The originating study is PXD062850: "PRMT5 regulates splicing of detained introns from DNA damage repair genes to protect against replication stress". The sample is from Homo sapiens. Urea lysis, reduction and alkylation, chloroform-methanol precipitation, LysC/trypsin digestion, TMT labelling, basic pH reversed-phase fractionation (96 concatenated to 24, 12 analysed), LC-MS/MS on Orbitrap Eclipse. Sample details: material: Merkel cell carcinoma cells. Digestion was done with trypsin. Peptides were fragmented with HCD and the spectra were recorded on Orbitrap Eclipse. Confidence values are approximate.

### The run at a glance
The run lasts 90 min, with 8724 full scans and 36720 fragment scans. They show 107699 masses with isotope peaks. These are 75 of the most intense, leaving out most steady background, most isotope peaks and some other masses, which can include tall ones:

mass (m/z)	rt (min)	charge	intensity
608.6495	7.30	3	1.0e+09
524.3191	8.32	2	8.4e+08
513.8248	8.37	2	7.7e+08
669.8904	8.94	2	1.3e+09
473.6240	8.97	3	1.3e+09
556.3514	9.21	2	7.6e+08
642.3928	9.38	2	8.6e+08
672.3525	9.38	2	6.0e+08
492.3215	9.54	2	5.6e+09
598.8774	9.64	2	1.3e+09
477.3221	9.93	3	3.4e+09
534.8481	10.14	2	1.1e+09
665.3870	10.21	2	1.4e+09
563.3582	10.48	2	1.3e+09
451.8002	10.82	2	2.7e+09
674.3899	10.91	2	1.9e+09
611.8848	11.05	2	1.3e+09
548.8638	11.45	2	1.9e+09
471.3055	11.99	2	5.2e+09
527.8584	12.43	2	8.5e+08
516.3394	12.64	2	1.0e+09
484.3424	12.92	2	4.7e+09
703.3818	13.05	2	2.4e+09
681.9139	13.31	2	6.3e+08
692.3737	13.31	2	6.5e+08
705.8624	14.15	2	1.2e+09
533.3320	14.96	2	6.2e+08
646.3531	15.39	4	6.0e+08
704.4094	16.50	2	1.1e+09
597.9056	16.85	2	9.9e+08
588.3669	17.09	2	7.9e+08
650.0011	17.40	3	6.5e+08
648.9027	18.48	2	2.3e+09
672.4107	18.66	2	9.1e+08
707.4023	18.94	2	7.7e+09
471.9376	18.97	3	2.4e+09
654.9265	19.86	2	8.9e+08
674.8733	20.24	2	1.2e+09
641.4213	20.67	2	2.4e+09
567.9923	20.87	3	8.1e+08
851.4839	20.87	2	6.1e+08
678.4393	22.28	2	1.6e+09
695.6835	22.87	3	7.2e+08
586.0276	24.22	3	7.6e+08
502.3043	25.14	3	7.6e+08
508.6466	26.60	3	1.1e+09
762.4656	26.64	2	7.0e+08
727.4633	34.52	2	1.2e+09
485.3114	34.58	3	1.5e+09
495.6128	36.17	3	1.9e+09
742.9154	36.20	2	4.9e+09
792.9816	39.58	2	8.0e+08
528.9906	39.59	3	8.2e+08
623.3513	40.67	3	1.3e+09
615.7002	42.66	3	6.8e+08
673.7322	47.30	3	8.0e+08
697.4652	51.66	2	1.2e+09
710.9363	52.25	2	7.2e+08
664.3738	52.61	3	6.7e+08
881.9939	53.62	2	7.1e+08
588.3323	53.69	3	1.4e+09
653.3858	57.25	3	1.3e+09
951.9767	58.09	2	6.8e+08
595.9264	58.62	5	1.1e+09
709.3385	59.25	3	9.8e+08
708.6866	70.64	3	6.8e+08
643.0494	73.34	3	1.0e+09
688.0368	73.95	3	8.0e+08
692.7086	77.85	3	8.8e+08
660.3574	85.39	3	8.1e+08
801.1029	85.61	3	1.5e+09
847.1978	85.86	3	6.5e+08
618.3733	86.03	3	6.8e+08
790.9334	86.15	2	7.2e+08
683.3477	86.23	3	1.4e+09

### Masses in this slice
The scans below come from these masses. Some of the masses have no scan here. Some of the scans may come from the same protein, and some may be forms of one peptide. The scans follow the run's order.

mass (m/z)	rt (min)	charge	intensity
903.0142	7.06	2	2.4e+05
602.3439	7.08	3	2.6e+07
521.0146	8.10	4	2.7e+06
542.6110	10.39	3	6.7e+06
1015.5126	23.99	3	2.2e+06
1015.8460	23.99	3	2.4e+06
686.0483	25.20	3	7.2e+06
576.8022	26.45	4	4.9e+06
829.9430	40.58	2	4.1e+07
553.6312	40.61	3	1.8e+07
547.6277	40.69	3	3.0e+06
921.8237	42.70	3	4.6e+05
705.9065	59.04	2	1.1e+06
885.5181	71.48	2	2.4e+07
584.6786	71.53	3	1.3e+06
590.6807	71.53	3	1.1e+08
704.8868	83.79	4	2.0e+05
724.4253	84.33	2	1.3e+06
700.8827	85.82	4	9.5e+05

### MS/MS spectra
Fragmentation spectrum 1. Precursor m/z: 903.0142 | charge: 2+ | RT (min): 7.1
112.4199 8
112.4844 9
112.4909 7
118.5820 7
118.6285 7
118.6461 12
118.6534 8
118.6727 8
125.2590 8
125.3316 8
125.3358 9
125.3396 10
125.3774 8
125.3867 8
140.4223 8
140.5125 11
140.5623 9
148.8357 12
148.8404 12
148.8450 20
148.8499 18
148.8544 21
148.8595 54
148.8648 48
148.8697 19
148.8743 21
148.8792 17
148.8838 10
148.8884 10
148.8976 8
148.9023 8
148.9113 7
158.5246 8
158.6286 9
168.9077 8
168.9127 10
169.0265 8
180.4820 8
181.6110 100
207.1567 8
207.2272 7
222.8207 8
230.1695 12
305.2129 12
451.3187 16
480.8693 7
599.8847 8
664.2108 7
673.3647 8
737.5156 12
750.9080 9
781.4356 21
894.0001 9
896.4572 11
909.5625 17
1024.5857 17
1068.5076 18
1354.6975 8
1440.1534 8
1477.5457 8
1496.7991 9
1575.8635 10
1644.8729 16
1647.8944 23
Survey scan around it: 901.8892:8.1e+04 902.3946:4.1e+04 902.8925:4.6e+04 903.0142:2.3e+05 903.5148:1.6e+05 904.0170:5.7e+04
Proposed peptide: (+304.21)-K(+304.21)GDDGSGEK(+304.21)
Estimated confidence: 90%
Interpreted peaks: 781.44 = y5; 1068.51 = y8; 909.56 = b3; 1024.59 = b4; 451.32 = y1; 737.52 = b1; 305.21 = tag ion; 896.46 = y6; 894.00 = prec-H2O++; 1354.70 = b8

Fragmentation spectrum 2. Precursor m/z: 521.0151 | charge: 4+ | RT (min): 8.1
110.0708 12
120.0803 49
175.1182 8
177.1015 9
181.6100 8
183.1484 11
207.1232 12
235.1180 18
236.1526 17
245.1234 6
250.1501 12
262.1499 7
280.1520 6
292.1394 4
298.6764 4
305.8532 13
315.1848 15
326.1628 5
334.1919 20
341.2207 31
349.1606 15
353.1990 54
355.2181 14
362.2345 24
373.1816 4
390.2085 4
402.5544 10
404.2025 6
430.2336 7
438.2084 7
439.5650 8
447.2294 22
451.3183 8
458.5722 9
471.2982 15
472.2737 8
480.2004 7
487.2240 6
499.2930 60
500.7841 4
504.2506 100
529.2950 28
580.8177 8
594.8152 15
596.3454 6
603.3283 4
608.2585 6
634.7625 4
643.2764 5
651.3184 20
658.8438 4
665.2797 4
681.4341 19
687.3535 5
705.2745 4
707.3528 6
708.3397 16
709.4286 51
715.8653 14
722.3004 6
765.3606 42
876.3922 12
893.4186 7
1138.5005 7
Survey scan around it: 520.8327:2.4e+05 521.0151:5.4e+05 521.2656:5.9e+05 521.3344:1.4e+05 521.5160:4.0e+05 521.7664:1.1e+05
Proposed peptide: (+304.21)-GHPIPHGGMQGGFGGQSR
Estimated confidence: 99%
Interpreted peaks: 504.25 = y5; 499.29 = b2; 353.20 = b8+++; 709.43 = b4; 120.08 = immonium F; 765.36 = y8; 529.30 = b8++; 362.23 = b1; 447.23 = y4; 651.32 = y6; 334.19 = b7+++; 681.43 = a4; 235.12 = internal HP; 708.34 = y7; 471.30 = a2; 315.18 = b6+++; 594.82 = b9++; 349.16 = internal PHGG; 715.87 = b12++; 355.22 = b4++; 250.15 = b2++; 110.07 = immonium H; 207.12 = internal HP-CO; 876.39 = y9-NH3; 458.57 = b11+++; 439.57 = b10+++; 472.27 = b6++; 175.12 = y1; 480.20 = internal PHGGM; 893.42 = y9; 262.15 = y2; 438.21 = y9-H2O++; 1138.50 = y12; 596.35 = b3; 707.35 = b12-NH3++; 487.22 = y5-NH3; 245.12 = y2-NH3; 608.26 = internal PHGGMQ; 687.35 = b11++; 326.16 = y6++; 292.14 = internal PHG; 658.84 = b10++; 298.68 = b3++; 500.78 = b7++; 390.21 = y3; 373.18 = y3-NH3

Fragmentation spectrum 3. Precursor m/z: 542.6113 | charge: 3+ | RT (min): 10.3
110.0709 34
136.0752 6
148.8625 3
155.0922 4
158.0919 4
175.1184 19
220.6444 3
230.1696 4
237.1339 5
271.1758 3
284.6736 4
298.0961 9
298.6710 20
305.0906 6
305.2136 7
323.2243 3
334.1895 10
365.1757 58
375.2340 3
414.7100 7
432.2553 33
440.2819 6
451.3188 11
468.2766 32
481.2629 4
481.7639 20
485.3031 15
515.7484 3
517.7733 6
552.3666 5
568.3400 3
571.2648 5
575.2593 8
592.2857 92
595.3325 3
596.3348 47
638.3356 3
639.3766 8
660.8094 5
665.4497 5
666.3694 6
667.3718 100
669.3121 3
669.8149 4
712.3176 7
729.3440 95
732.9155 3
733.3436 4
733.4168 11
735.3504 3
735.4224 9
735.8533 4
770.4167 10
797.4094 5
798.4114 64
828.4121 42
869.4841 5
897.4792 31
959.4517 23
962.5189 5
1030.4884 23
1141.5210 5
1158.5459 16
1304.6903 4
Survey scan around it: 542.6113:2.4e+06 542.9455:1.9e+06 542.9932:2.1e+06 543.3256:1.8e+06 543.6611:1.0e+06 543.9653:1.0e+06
Proposed peptide: (+304.21)-YQAMVHC(+57.02)GSIR
Estimated confidence: 99%
Interpreted peaks: 667.37 = b3; 729.34 = y6; 592.29 = y5; 798.41 = b4; 365.18 = y6++; 596.33 = b2; 828.41 = y7; 110.07 = immonium H; 432.26 = y4; 468.28 = b1; 897.48 = b5; 1030.49 = y9; 959.45 = y8; 175.12 = y1; 1158.55 = y10; 770.42 = a4; 298.10 = internal HC(+57.02); 575.26 = y5-NH3; 639.38 = a3; 305.21 = tag ion; 414.71 = y7++; 712.32 = y6-NH3; 136.08 = immonium Y; 517.77 = b6++; 305.09 = internal C(+57.02)GS; 440.28 = a1; 571.26 = y10-NH3++; 660.81 = b9-H2O++; 869.48 = a5; 237.13 = internal VH; 1141.52 = y10-NH3; 669.81 = b9++; 158.09 = y1-NH3; 568.34 = a2; 271.18 = y2-NH3; 515.75 = y9++; 375.23 = y3

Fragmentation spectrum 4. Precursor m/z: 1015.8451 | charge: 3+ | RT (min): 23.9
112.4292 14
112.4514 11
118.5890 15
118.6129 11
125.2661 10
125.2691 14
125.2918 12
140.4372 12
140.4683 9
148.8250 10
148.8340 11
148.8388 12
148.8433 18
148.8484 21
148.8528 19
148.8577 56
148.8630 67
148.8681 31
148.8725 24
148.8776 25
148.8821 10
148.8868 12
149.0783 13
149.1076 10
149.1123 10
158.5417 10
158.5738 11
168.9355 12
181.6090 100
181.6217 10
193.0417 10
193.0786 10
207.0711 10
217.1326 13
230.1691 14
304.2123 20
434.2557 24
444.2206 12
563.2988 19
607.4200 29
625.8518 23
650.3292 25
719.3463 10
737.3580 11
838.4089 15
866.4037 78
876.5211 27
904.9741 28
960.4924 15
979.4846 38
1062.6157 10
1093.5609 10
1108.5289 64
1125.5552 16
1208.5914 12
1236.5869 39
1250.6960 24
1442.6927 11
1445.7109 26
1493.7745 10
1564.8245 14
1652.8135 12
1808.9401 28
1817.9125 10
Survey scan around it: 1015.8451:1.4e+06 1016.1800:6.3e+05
Proposed peptide: (+304.21)-EESSELEQPFAQDTSSVGPDRK(+304.21) isolated at M+1
Estimated confidence: 99%
Interpreted peaks: 866.40 = b5; 1108.53 = b7; 1236.59 = b8; 979.48 = b6; 607.42 = y2; 1808.94 = y14; 904.97 = y14++; 876.52 = y5; 650.33 = b3; 434.26 = b1; 1250.70 = y9; 625.85 = y9++; 304.21 = y2++; 563.30 = b2; 960.49 = y15-NH3++; 838.41 = a5; 1564.82 = y12; 444.22 = internal QPFA; 1208.59 = a8; 737.36 = b4; 1493.77 = y11; 1062.62 = y7; 719.35 = b4-H2O

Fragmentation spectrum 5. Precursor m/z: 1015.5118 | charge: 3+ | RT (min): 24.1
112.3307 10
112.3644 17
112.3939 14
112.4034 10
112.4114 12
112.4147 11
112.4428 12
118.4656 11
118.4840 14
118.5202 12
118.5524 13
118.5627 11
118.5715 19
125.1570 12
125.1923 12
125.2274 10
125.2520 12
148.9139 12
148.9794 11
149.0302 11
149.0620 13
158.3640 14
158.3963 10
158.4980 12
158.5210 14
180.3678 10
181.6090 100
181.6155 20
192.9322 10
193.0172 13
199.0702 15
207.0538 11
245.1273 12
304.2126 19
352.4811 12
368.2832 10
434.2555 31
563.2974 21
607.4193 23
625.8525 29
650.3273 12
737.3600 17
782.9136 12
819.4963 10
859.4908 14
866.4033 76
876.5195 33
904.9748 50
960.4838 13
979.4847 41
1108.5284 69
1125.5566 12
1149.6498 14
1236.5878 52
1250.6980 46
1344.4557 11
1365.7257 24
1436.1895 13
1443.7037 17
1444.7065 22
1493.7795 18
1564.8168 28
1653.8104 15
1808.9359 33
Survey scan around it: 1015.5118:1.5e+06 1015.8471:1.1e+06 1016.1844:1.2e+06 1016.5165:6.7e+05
Proposed peptide: (+304.21)-EESSELEQPFAQDTSSVGPDRK(+304.21)
Estimated confidence: 99%
Interpreted peaks: 866.40 = b5; 1108.53 = b7; 1236.59 = b8; 904.97 = y14++; 1250.70 = y9; 979.48 = b6; 876.52 = y5; 1808.94 = y14; 434.26 = b1; 625.85 = y9++; 1564.82 = y12; 1365.73 = y10; 607.42 = y2; 563.30 = b2; 304.21 = y2++; 1493.78 = y11; 737.36 = b4; 1149.65 = y8; 859.49 = y5-NH3; 960.48 = y15-NH3++; 245.13 = internal PF; 650.33 = b3; 782.91 = y12++; 819.50 = y4

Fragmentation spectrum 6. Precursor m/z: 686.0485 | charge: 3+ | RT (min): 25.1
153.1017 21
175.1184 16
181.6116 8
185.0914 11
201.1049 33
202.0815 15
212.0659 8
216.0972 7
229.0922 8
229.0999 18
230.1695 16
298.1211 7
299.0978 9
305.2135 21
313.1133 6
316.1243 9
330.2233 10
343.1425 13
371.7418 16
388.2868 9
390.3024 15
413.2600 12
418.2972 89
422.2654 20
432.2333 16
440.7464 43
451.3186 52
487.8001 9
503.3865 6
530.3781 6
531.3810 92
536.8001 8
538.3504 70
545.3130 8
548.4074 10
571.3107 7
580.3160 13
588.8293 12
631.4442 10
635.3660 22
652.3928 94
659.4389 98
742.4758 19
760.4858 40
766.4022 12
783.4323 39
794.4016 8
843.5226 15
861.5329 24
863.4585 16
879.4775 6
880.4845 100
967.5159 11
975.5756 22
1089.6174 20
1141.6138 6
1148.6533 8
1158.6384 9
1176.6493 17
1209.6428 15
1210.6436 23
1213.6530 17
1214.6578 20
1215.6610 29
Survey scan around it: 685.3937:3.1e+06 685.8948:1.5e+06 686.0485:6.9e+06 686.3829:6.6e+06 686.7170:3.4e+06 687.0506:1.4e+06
Proposed peptide: (+304.21)-LLQTTNNSPMNSK(+304.21)
Estimated confidence: 99%
Interpreted peaks: 880.48 = y5; 659.44 = b3; 652.39 = y3; 531.38 = b2; 418.30 = b1; 538.35 = y2; 451.32 = y1; 440.75 = y5++; 760.49 = b4; 783.43 = y4; 201.10 = internal PM-CO; 861.53 = b5; 635.37 = y3-NH3; 975.58 = b6; 305.21 = tag ion; 1089.62 = b7; 742.48 = b4-H2O; 229.10 = internal PM; 1176.65 = b8; 432.23 = y5-NH3++; 863.46 = y5-NH3; 390.30 = a1; 843.52 = b5-H2O; 202.08 = internal NS; 343.14 = internal PMN; 766.40 = y4-NH3; 967.52 = y6; 185.09 = internal SP; 631.44 = a3; 316.12 = internal NNS; 1158.64 = b8-H2O; 229.09 = internal NN; 1148.65 = a8; 216.10 = internal TN; 503.39 = a2

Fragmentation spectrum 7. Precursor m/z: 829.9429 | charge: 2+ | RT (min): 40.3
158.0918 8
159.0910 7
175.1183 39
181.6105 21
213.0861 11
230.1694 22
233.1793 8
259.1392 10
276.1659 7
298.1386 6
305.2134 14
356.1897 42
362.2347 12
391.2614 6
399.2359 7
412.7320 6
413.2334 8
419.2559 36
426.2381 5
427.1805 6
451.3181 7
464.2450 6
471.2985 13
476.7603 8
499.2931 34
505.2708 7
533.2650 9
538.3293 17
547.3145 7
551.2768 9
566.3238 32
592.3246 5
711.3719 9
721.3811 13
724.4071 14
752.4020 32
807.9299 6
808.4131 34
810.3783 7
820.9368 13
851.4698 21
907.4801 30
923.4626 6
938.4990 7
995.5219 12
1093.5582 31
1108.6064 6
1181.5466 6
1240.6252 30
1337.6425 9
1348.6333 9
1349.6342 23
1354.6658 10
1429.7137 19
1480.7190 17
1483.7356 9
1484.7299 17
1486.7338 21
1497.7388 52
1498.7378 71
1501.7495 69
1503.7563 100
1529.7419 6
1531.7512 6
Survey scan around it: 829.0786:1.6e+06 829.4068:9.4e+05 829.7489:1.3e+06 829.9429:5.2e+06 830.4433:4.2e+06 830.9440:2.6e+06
Proposed peptide: (+304.21)-NFWVSGLSSTTR
Estimated confidence: 99%
Interpreted peaks: 175.12 = y1; 419.26 = b1; 808.41 = y8; 566.32 = b2; 752.40 = b3; 1093.56 = y10; 907.48 = y9; 1240.63 = y11; 851.47 = b4; 538.33 = a2; 305.21 = tag ion; 724.41 = a3; 721.38 = y7; 820.94 = prec-H2O++; 995.52 = b6; 259.14 = y2-NH3; 551.28 = y5; 533.27 = y5-H2O; 158.09 = y1-NH3; 938.50 = b5; 159.09 = immonium W; 276.17 = y2; 391.26 = a1; 464.25 = y4; 1108.61 = b7

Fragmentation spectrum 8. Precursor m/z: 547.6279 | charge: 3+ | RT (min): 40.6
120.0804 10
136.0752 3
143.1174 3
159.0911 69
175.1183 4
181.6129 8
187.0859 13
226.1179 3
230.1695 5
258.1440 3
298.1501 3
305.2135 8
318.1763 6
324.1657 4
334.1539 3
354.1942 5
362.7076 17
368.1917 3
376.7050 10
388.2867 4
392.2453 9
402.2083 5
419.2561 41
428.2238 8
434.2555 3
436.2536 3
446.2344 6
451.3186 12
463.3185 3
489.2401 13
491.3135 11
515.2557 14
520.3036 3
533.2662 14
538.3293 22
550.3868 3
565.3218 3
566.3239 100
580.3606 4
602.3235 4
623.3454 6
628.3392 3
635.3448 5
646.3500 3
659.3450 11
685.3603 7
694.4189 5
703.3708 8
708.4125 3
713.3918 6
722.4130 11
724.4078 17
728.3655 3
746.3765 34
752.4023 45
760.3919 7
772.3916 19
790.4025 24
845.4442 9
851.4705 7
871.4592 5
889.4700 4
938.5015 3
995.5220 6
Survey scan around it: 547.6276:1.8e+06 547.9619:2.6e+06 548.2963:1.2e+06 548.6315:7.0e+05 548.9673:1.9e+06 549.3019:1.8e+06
Proposed peptide: (+304.21)-NFWVSGLSSTT(-18.01)R
Estimated confidence: 35%
Not ruled out: (+304.21)-NFWVSGLSST(-18.01)TR 35%; (+304.21)-NFWVSGLSS(-18.01)TTR 15%
Localization is not certain.
Interpreted peaks (first sequence): 566.32 = b2; 159.09 = immonium W; 752.40 = b3; 419.26 = b1; 790.40 = y8; 538.33 = a2; 772.39 = y8-H2O; 724.41 = a3; 533.27 = y5; 515.26 = y5-H2O; 120.08 = immonium F; 305.21 = tag ion; 703.37 = y7; 428.22 = y4-H2O; 685.36 = y7-H2O; 851.47 = b4; 446.23 = y4; 995.52 = b6; 871.46 = y9-H2O; 889.47 = y9; 175.12 = y1; 258.14 = internal SGL; 646.35 = y6; 628.34 = y6-H2O; 938.50 = b5; 334.15 = internal FW

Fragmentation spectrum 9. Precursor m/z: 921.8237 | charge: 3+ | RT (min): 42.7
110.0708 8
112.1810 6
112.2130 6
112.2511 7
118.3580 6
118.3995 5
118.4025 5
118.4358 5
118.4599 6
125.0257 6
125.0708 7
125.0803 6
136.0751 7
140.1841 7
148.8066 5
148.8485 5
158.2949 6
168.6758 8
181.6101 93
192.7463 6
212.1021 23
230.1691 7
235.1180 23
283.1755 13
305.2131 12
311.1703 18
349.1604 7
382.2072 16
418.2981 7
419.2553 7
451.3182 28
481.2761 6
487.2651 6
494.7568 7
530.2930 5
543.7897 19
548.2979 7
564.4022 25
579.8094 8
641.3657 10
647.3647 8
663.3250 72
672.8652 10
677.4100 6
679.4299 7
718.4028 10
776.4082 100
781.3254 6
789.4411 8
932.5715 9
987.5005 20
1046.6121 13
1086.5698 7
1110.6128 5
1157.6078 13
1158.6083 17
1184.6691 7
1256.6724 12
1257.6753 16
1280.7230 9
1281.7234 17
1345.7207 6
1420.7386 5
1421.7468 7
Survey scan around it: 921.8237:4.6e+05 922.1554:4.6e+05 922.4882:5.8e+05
Proposed peptide: (+304.21)-NEDIPNVAVYPHNGM(+15.99)IDLK(+304.21)
Estimated confidence: 99%
Interpreted peaks: 776.41 = b4; 663.33 = b3; 451.32 = y1; 564.40 = y2; 987.50 = b6; 311.17 = internal PNV; 1158.61 = b8 iso1; 1257.68 = b9 iso1; 382.21 = internal PNVA; 1046.61 = y7-CH4SO; 1157.61 = b8; 305.21 = tag ion; 1256.67 = b9; 672.87 = y9++; 932.57 = y6-CH4SO; 1280.72 = y9-CH4SO; 110.07 = immonium H; 679.43 = y3; 419.26 = b1; 1086.57 = b7; 548.30 = b2; 136.08 = immonium Y; 349.16 = internal PHN; 481.28 = internal PNVAV; 530.29 = b2-H2O; 1110.61 = y7

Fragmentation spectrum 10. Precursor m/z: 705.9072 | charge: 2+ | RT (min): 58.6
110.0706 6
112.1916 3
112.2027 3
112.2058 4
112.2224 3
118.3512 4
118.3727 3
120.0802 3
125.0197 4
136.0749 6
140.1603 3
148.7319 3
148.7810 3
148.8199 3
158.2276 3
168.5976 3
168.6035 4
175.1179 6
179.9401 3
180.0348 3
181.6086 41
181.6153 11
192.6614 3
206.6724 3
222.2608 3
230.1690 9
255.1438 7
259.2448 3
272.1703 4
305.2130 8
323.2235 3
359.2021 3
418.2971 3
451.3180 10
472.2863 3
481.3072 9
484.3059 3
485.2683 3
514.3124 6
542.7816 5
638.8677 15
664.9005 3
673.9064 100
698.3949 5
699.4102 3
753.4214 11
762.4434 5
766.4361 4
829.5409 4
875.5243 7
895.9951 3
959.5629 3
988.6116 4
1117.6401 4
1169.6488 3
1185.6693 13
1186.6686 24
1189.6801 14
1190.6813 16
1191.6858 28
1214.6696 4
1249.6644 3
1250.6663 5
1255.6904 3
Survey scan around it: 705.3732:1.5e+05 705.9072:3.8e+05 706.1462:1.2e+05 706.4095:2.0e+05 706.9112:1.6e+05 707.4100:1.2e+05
Proposed peptide: (+304.21)-M(+15.99)FLNLLSPR
Estimated confidence: 90%
Interpreted peaks: 673.91 = prec-CH4SO++; 305.21 = tag ion; 875.52 = b5-CH4SO; 255.14 = y2-NH3; 175.12 = y1; 762.44 = b4-CH4SO; 272.17 = y2; 988.61 = b6-CH4SO; 699.41 = y6; 120.08 = immonium F; 959.56 = y8; 472.29 = y4; 359.20 = y3

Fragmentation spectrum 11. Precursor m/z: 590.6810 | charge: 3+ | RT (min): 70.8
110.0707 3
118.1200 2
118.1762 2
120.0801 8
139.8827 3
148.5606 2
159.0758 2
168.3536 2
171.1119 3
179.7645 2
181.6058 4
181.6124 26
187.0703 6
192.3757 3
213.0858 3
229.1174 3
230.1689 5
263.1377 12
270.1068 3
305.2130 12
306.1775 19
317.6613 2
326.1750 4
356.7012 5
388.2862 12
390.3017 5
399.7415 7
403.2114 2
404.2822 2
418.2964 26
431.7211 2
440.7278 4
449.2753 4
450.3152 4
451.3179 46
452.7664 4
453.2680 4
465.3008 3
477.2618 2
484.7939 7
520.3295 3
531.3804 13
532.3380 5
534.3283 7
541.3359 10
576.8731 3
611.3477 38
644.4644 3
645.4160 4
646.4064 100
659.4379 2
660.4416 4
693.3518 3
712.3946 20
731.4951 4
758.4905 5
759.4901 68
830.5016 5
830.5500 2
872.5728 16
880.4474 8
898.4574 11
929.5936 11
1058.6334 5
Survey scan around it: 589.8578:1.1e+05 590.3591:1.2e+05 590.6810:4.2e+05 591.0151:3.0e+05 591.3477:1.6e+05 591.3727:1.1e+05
Proposed peptide: (+304.21)-ILDILGETC(+57.02)K(+304.21)
Estimated confidence: 99%
Interpreted peaks: 646.41 = b3; 759.49 = b4; 451.32 = y1; 611.35 = y2; 418.30 = b1; 712.39 = y3; 306.18 = y2++; 872.57 = b5; 531.38 = b2; 305.21 = tag ion; 929.59 = b6; 898.46 = y5; 880.45 = y5-H2O; 187.07 = internal GE; 390.30 = a1; 356.70 = y3++; 1058.63 = b7; 440.73 = y5-H2O++; 731.50 = a4; 171.11 = internal LG; 229.12 = internal LD; 159.08 = internal GE-CO

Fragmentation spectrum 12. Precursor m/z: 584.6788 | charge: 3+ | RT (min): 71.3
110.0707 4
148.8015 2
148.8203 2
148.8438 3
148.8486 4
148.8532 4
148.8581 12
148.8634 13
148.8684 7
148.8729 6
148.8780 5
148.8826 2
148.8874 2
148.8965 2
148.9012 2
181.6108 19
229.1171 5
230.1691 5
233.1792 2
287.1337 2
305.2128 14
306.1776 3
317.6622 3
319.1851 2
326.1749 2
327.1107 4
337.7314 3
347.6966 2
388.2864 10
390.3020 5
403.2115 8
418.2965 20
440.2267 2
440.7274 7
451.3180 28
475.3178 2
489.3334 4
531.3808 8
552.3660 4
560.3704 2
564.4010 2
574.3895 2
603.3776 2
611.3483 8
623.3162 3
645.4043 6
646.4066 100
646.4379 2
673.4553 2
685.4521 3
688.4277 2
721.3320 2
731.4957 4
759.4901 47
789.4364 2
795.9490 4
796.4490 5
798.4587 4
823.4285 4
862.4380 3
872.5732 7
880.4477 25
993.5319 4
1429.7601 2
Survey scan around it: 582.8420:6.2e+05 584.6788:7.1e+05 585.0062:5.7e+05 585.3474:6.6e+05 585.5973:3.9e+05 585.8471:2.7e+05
Relative to scan 11, this peptide measures about 18.01 Da lighter. Shared peaks include that scan's b1, b2, b3, b4, b5, y1, y2 and y2++. Shifted by that mass, divided by the ion's charge: that scan's y3++ to 347.70, y5 to 880.45.
Proposed peptide: (+304.21)-ILDILGET(-18.01)C(+57.02)K(+304.21)
Estimated confidence: 85%
Interpreted peaks: 646.41 = b3; 759.49 = b4; 451.32 = y1; 880.45 = y5; 418.30 = b1; 305.21 = tag ion; 403.21 = y4-H2O++; 531.38 = b2; 611.35 = y2; 872.57 = b5; 440.73 = y5++; 390.30 = a1; 229.12 = internal LD; 993.53 = y6; 731.50 = a4; 823.43 = y4; 306.18 = y2++; 862.44 = y5-H2O; 347.70 = y3++

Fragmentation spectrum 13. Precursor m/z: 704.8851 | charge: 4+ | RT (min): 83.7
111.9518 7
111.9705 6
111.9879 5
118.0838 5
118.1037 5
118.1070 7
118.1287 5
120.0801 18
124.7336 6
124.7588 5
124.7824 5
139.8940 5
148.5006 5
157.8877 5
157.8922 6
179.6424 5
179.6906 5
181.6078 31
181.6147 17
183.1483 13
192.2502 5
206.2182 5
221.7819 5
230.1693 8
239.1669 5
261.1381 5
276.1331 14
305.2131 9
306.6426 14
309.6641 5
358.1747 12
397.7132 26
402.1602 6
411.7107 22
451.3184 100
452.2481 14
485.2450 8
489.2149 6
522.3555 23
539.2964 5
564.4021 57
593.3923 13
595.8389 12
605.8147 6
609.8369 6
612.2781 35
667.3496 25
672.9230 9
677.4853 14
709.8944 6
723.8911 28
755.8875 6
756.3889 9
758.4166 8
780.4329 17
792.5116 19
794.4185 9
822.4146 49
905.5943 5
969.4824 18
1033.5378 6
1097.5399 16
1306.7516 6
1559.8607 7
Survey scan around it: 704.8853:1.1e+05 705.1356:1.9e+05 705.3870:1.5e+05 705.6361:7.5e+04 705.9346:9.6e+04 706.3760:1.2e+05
Proposed peptide: (+304.21)-M(+15.99)C(+57.02)PIFQISNVTGENLDLLK(+304.21)
Estimated confidence: 99%
Interpreted peaks: 451.32 = y1; 564.40 = y2; 822.41 = b4; 612.28 = b2; 792.51 = y4; 120.08 = immonium F; 969.48 = b5; 1097.54 = b6; 452.25 = b1; 677.49 = y3; 276.13 = internal FQ; 305.21 = tag ion; 794.42 = a4; 758.42 = b4-CH4SO; 402.16 = internal TGEN; 1033.54 = b6-CH4SO; 1306.75 = y9; 905.59 = y5

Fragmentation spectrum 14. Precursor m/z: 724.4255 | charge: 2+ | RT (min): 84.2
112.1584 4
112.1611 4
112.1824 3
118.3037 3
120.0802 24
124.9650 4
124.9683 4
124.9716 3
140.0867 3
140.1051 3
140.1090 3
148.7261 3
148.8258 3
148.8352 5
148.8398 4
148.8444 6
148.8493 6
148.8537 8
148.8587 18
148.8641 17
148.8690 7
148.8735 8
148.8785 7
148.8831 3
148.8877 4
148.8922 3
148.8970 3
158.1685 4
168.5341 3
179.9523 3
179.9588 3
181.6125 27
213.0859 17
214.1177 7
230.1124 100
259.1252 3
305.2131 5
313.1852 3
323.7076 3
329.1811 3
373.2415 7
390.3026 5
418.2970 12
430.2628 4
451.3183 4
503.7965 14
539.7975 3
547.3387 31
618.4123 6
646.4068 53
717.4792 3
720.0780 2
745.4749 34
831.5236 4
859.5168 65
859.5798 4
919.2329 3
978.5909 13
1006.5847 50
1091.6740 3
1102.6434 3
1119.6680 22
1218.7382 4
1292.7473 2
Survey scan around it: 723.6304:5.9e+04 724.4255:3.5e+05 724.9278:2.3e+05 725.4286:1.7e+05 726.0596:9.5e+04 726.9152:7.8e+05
Proposed peptide: (+304.21)-IEVVNFLVPN
Estimated confidence: 99%
Interpreted peaks: 230.11 = y2; 859.52 = b5; 646.41 = b3; 1006.58 = b6; 745.47 = b4; 547.34 = b2; 120.08 = immonium F; 1119.67 = b7; 213.09 = y2-NH3; 978.59 = a6; 418.30 = b1; 214.12 = internal VN; 618.41 = a3; 390.30 = a1; 305.21 = tag ion; 831.52 = a5; 1218.74 = b8; 329.18 = y3; 1091.67 = a7; 1102.64 = b7-NH3; 313.19 = internal VVN; 717.48 = a4

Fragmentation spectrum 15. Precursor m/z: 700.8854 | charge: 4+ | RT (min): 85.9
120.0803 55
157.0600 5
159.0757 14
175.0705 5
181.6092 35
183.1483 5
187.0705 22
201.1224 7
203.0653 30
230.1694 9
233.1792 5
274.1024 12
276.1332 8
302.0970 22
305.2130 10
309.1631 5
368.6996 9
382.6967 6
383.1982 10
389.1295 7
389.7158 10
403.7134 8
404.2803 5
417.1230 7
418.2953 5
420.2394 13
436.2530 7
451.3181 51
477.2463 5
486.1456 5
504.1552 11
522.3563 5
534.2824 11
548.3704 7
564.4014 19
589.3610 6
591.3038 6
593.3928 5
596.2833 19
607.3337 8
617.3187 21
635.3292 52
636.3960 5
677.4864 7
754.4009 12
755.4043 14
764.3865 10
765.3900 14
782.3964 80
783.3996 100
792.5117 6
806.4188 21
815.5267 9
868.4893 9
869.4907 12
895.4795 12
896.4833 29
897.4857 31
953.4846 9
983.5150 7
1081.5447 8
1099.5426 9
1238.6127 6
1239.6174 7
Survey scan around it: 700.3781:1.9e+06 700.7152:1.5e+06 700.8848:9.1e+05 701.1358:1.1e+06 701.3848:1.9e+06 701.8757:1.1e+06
Relative to scan 13, this peptide measures about 16.00 Da lighter. Shared peaks include that scan's y1, y2, y3 and y4. Moved by the same mass: scan 13's b1 to 436.25, b2 to 596.28, b4 to 806.42, b5 to 953.48, b6 to 1081.54.
Proposed peptide: (+304.21)-MC(+57.02)PIFQISNVTGENLDLLK(+304.21)
Estimated confidence: 99%
Interpreted peaks: 120.08 = immonium F; 451.32 = y1; 806.42 = b4; 564.40 = y2; 596.28 = b2; 305.21 = tag ion; 953.48 = b5; 1081.54 = b6; 436.25 = b1; 677.49 = y3; 792.51 = y4

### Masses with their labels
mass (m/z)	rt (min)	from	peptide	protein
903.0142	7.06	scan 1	(+304.21)-K(+304.21)GDDGSGEK(+304.21)	SAFB
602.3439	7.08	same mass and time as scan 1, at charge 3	(+304.21)-K(+304.21)GDDGSGEK(+304.21)	SAFB
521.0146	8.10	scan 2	(+304.21)-GHPIPHGGMQGGFGGQSR	SAFB
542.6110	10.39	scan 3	(+304.21)-YQAMVHC(+57.02)GSIR	GTPBP1
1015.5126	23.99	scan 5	(+304.21)-EESSELEQPFAQDTSSVGPDRK(+304.21)	SAFB (or a close relative)
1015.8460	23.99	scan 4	(+304.21)-EESSELEQPFAQDTSSVGPDRK(+304.21) isolated at M+1	SAFB (or a close relative)
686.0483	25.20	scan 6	(+304.21)-LLQTTNNSPMNSK(+304.21)	GTPBP1
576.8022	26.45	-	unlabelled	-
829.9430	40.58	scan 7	(+304.21)-NFWVSGLSSTTR	SAFB
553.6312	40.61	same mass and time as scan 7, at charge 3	(+304.21)-NFWVSGLSSTTR	SAFB
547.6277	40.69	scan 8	(+304.21)-NFWVSGLSSTT(-18.01)R (site uncertain)	SAFB
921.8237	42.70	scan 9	(+304.21)-NEDIPNVAVYPHNGM(+15.99)IDLK(+304.21)	ATP1B3
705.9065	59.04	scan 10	(+304.21)-M(+15.99)FLNLLSPR	GTPBP1
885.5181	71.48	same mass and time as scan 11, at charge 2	(+304.21)-ILDILGETC(+57.02)K(+304.21)	SAFB (or a close relative)
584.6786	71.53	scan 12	(+304.21)-ILDILGET(-18.01)C(+57.02)K(+304.21)	SAFB (or a close relative)
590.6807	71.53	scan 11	(+304.21)-ILDILGETC(+57.02)K(+304.21)	SAFB (or a close relative)
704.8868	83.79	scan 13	(+304.21)-M(+15.99)C(+57.02)PIFQISNVTGENLDLLK(+304.21)	GTPBP1
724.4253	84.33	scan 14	(+304.21)-IEVVNFLVPN	ERLIN2
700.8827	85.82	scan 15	(+304.21)-MC(+57.02)PIFQISNVTGENLDLLK(+304.21)	GTPBP1

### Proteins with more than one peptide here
- Scans 1, 2, 4, 5, 7, 8, 11 and 12: 5 peptides of Scaffold attachment factor B1 (SAFB, Q15424). These scans cover residues 217-226, 232-253, 407-418, 527-535 and 885-902 of its 915 residues. 2 of the peptides could also come from a close relative.
- Scans 3, 6, 10, 13 and 15: 4 peptides of GTP-binding protein 1 (GTPBP1, O00178). These scans cover residues 359-386, 509-519 and 573-585 of its 669 residues.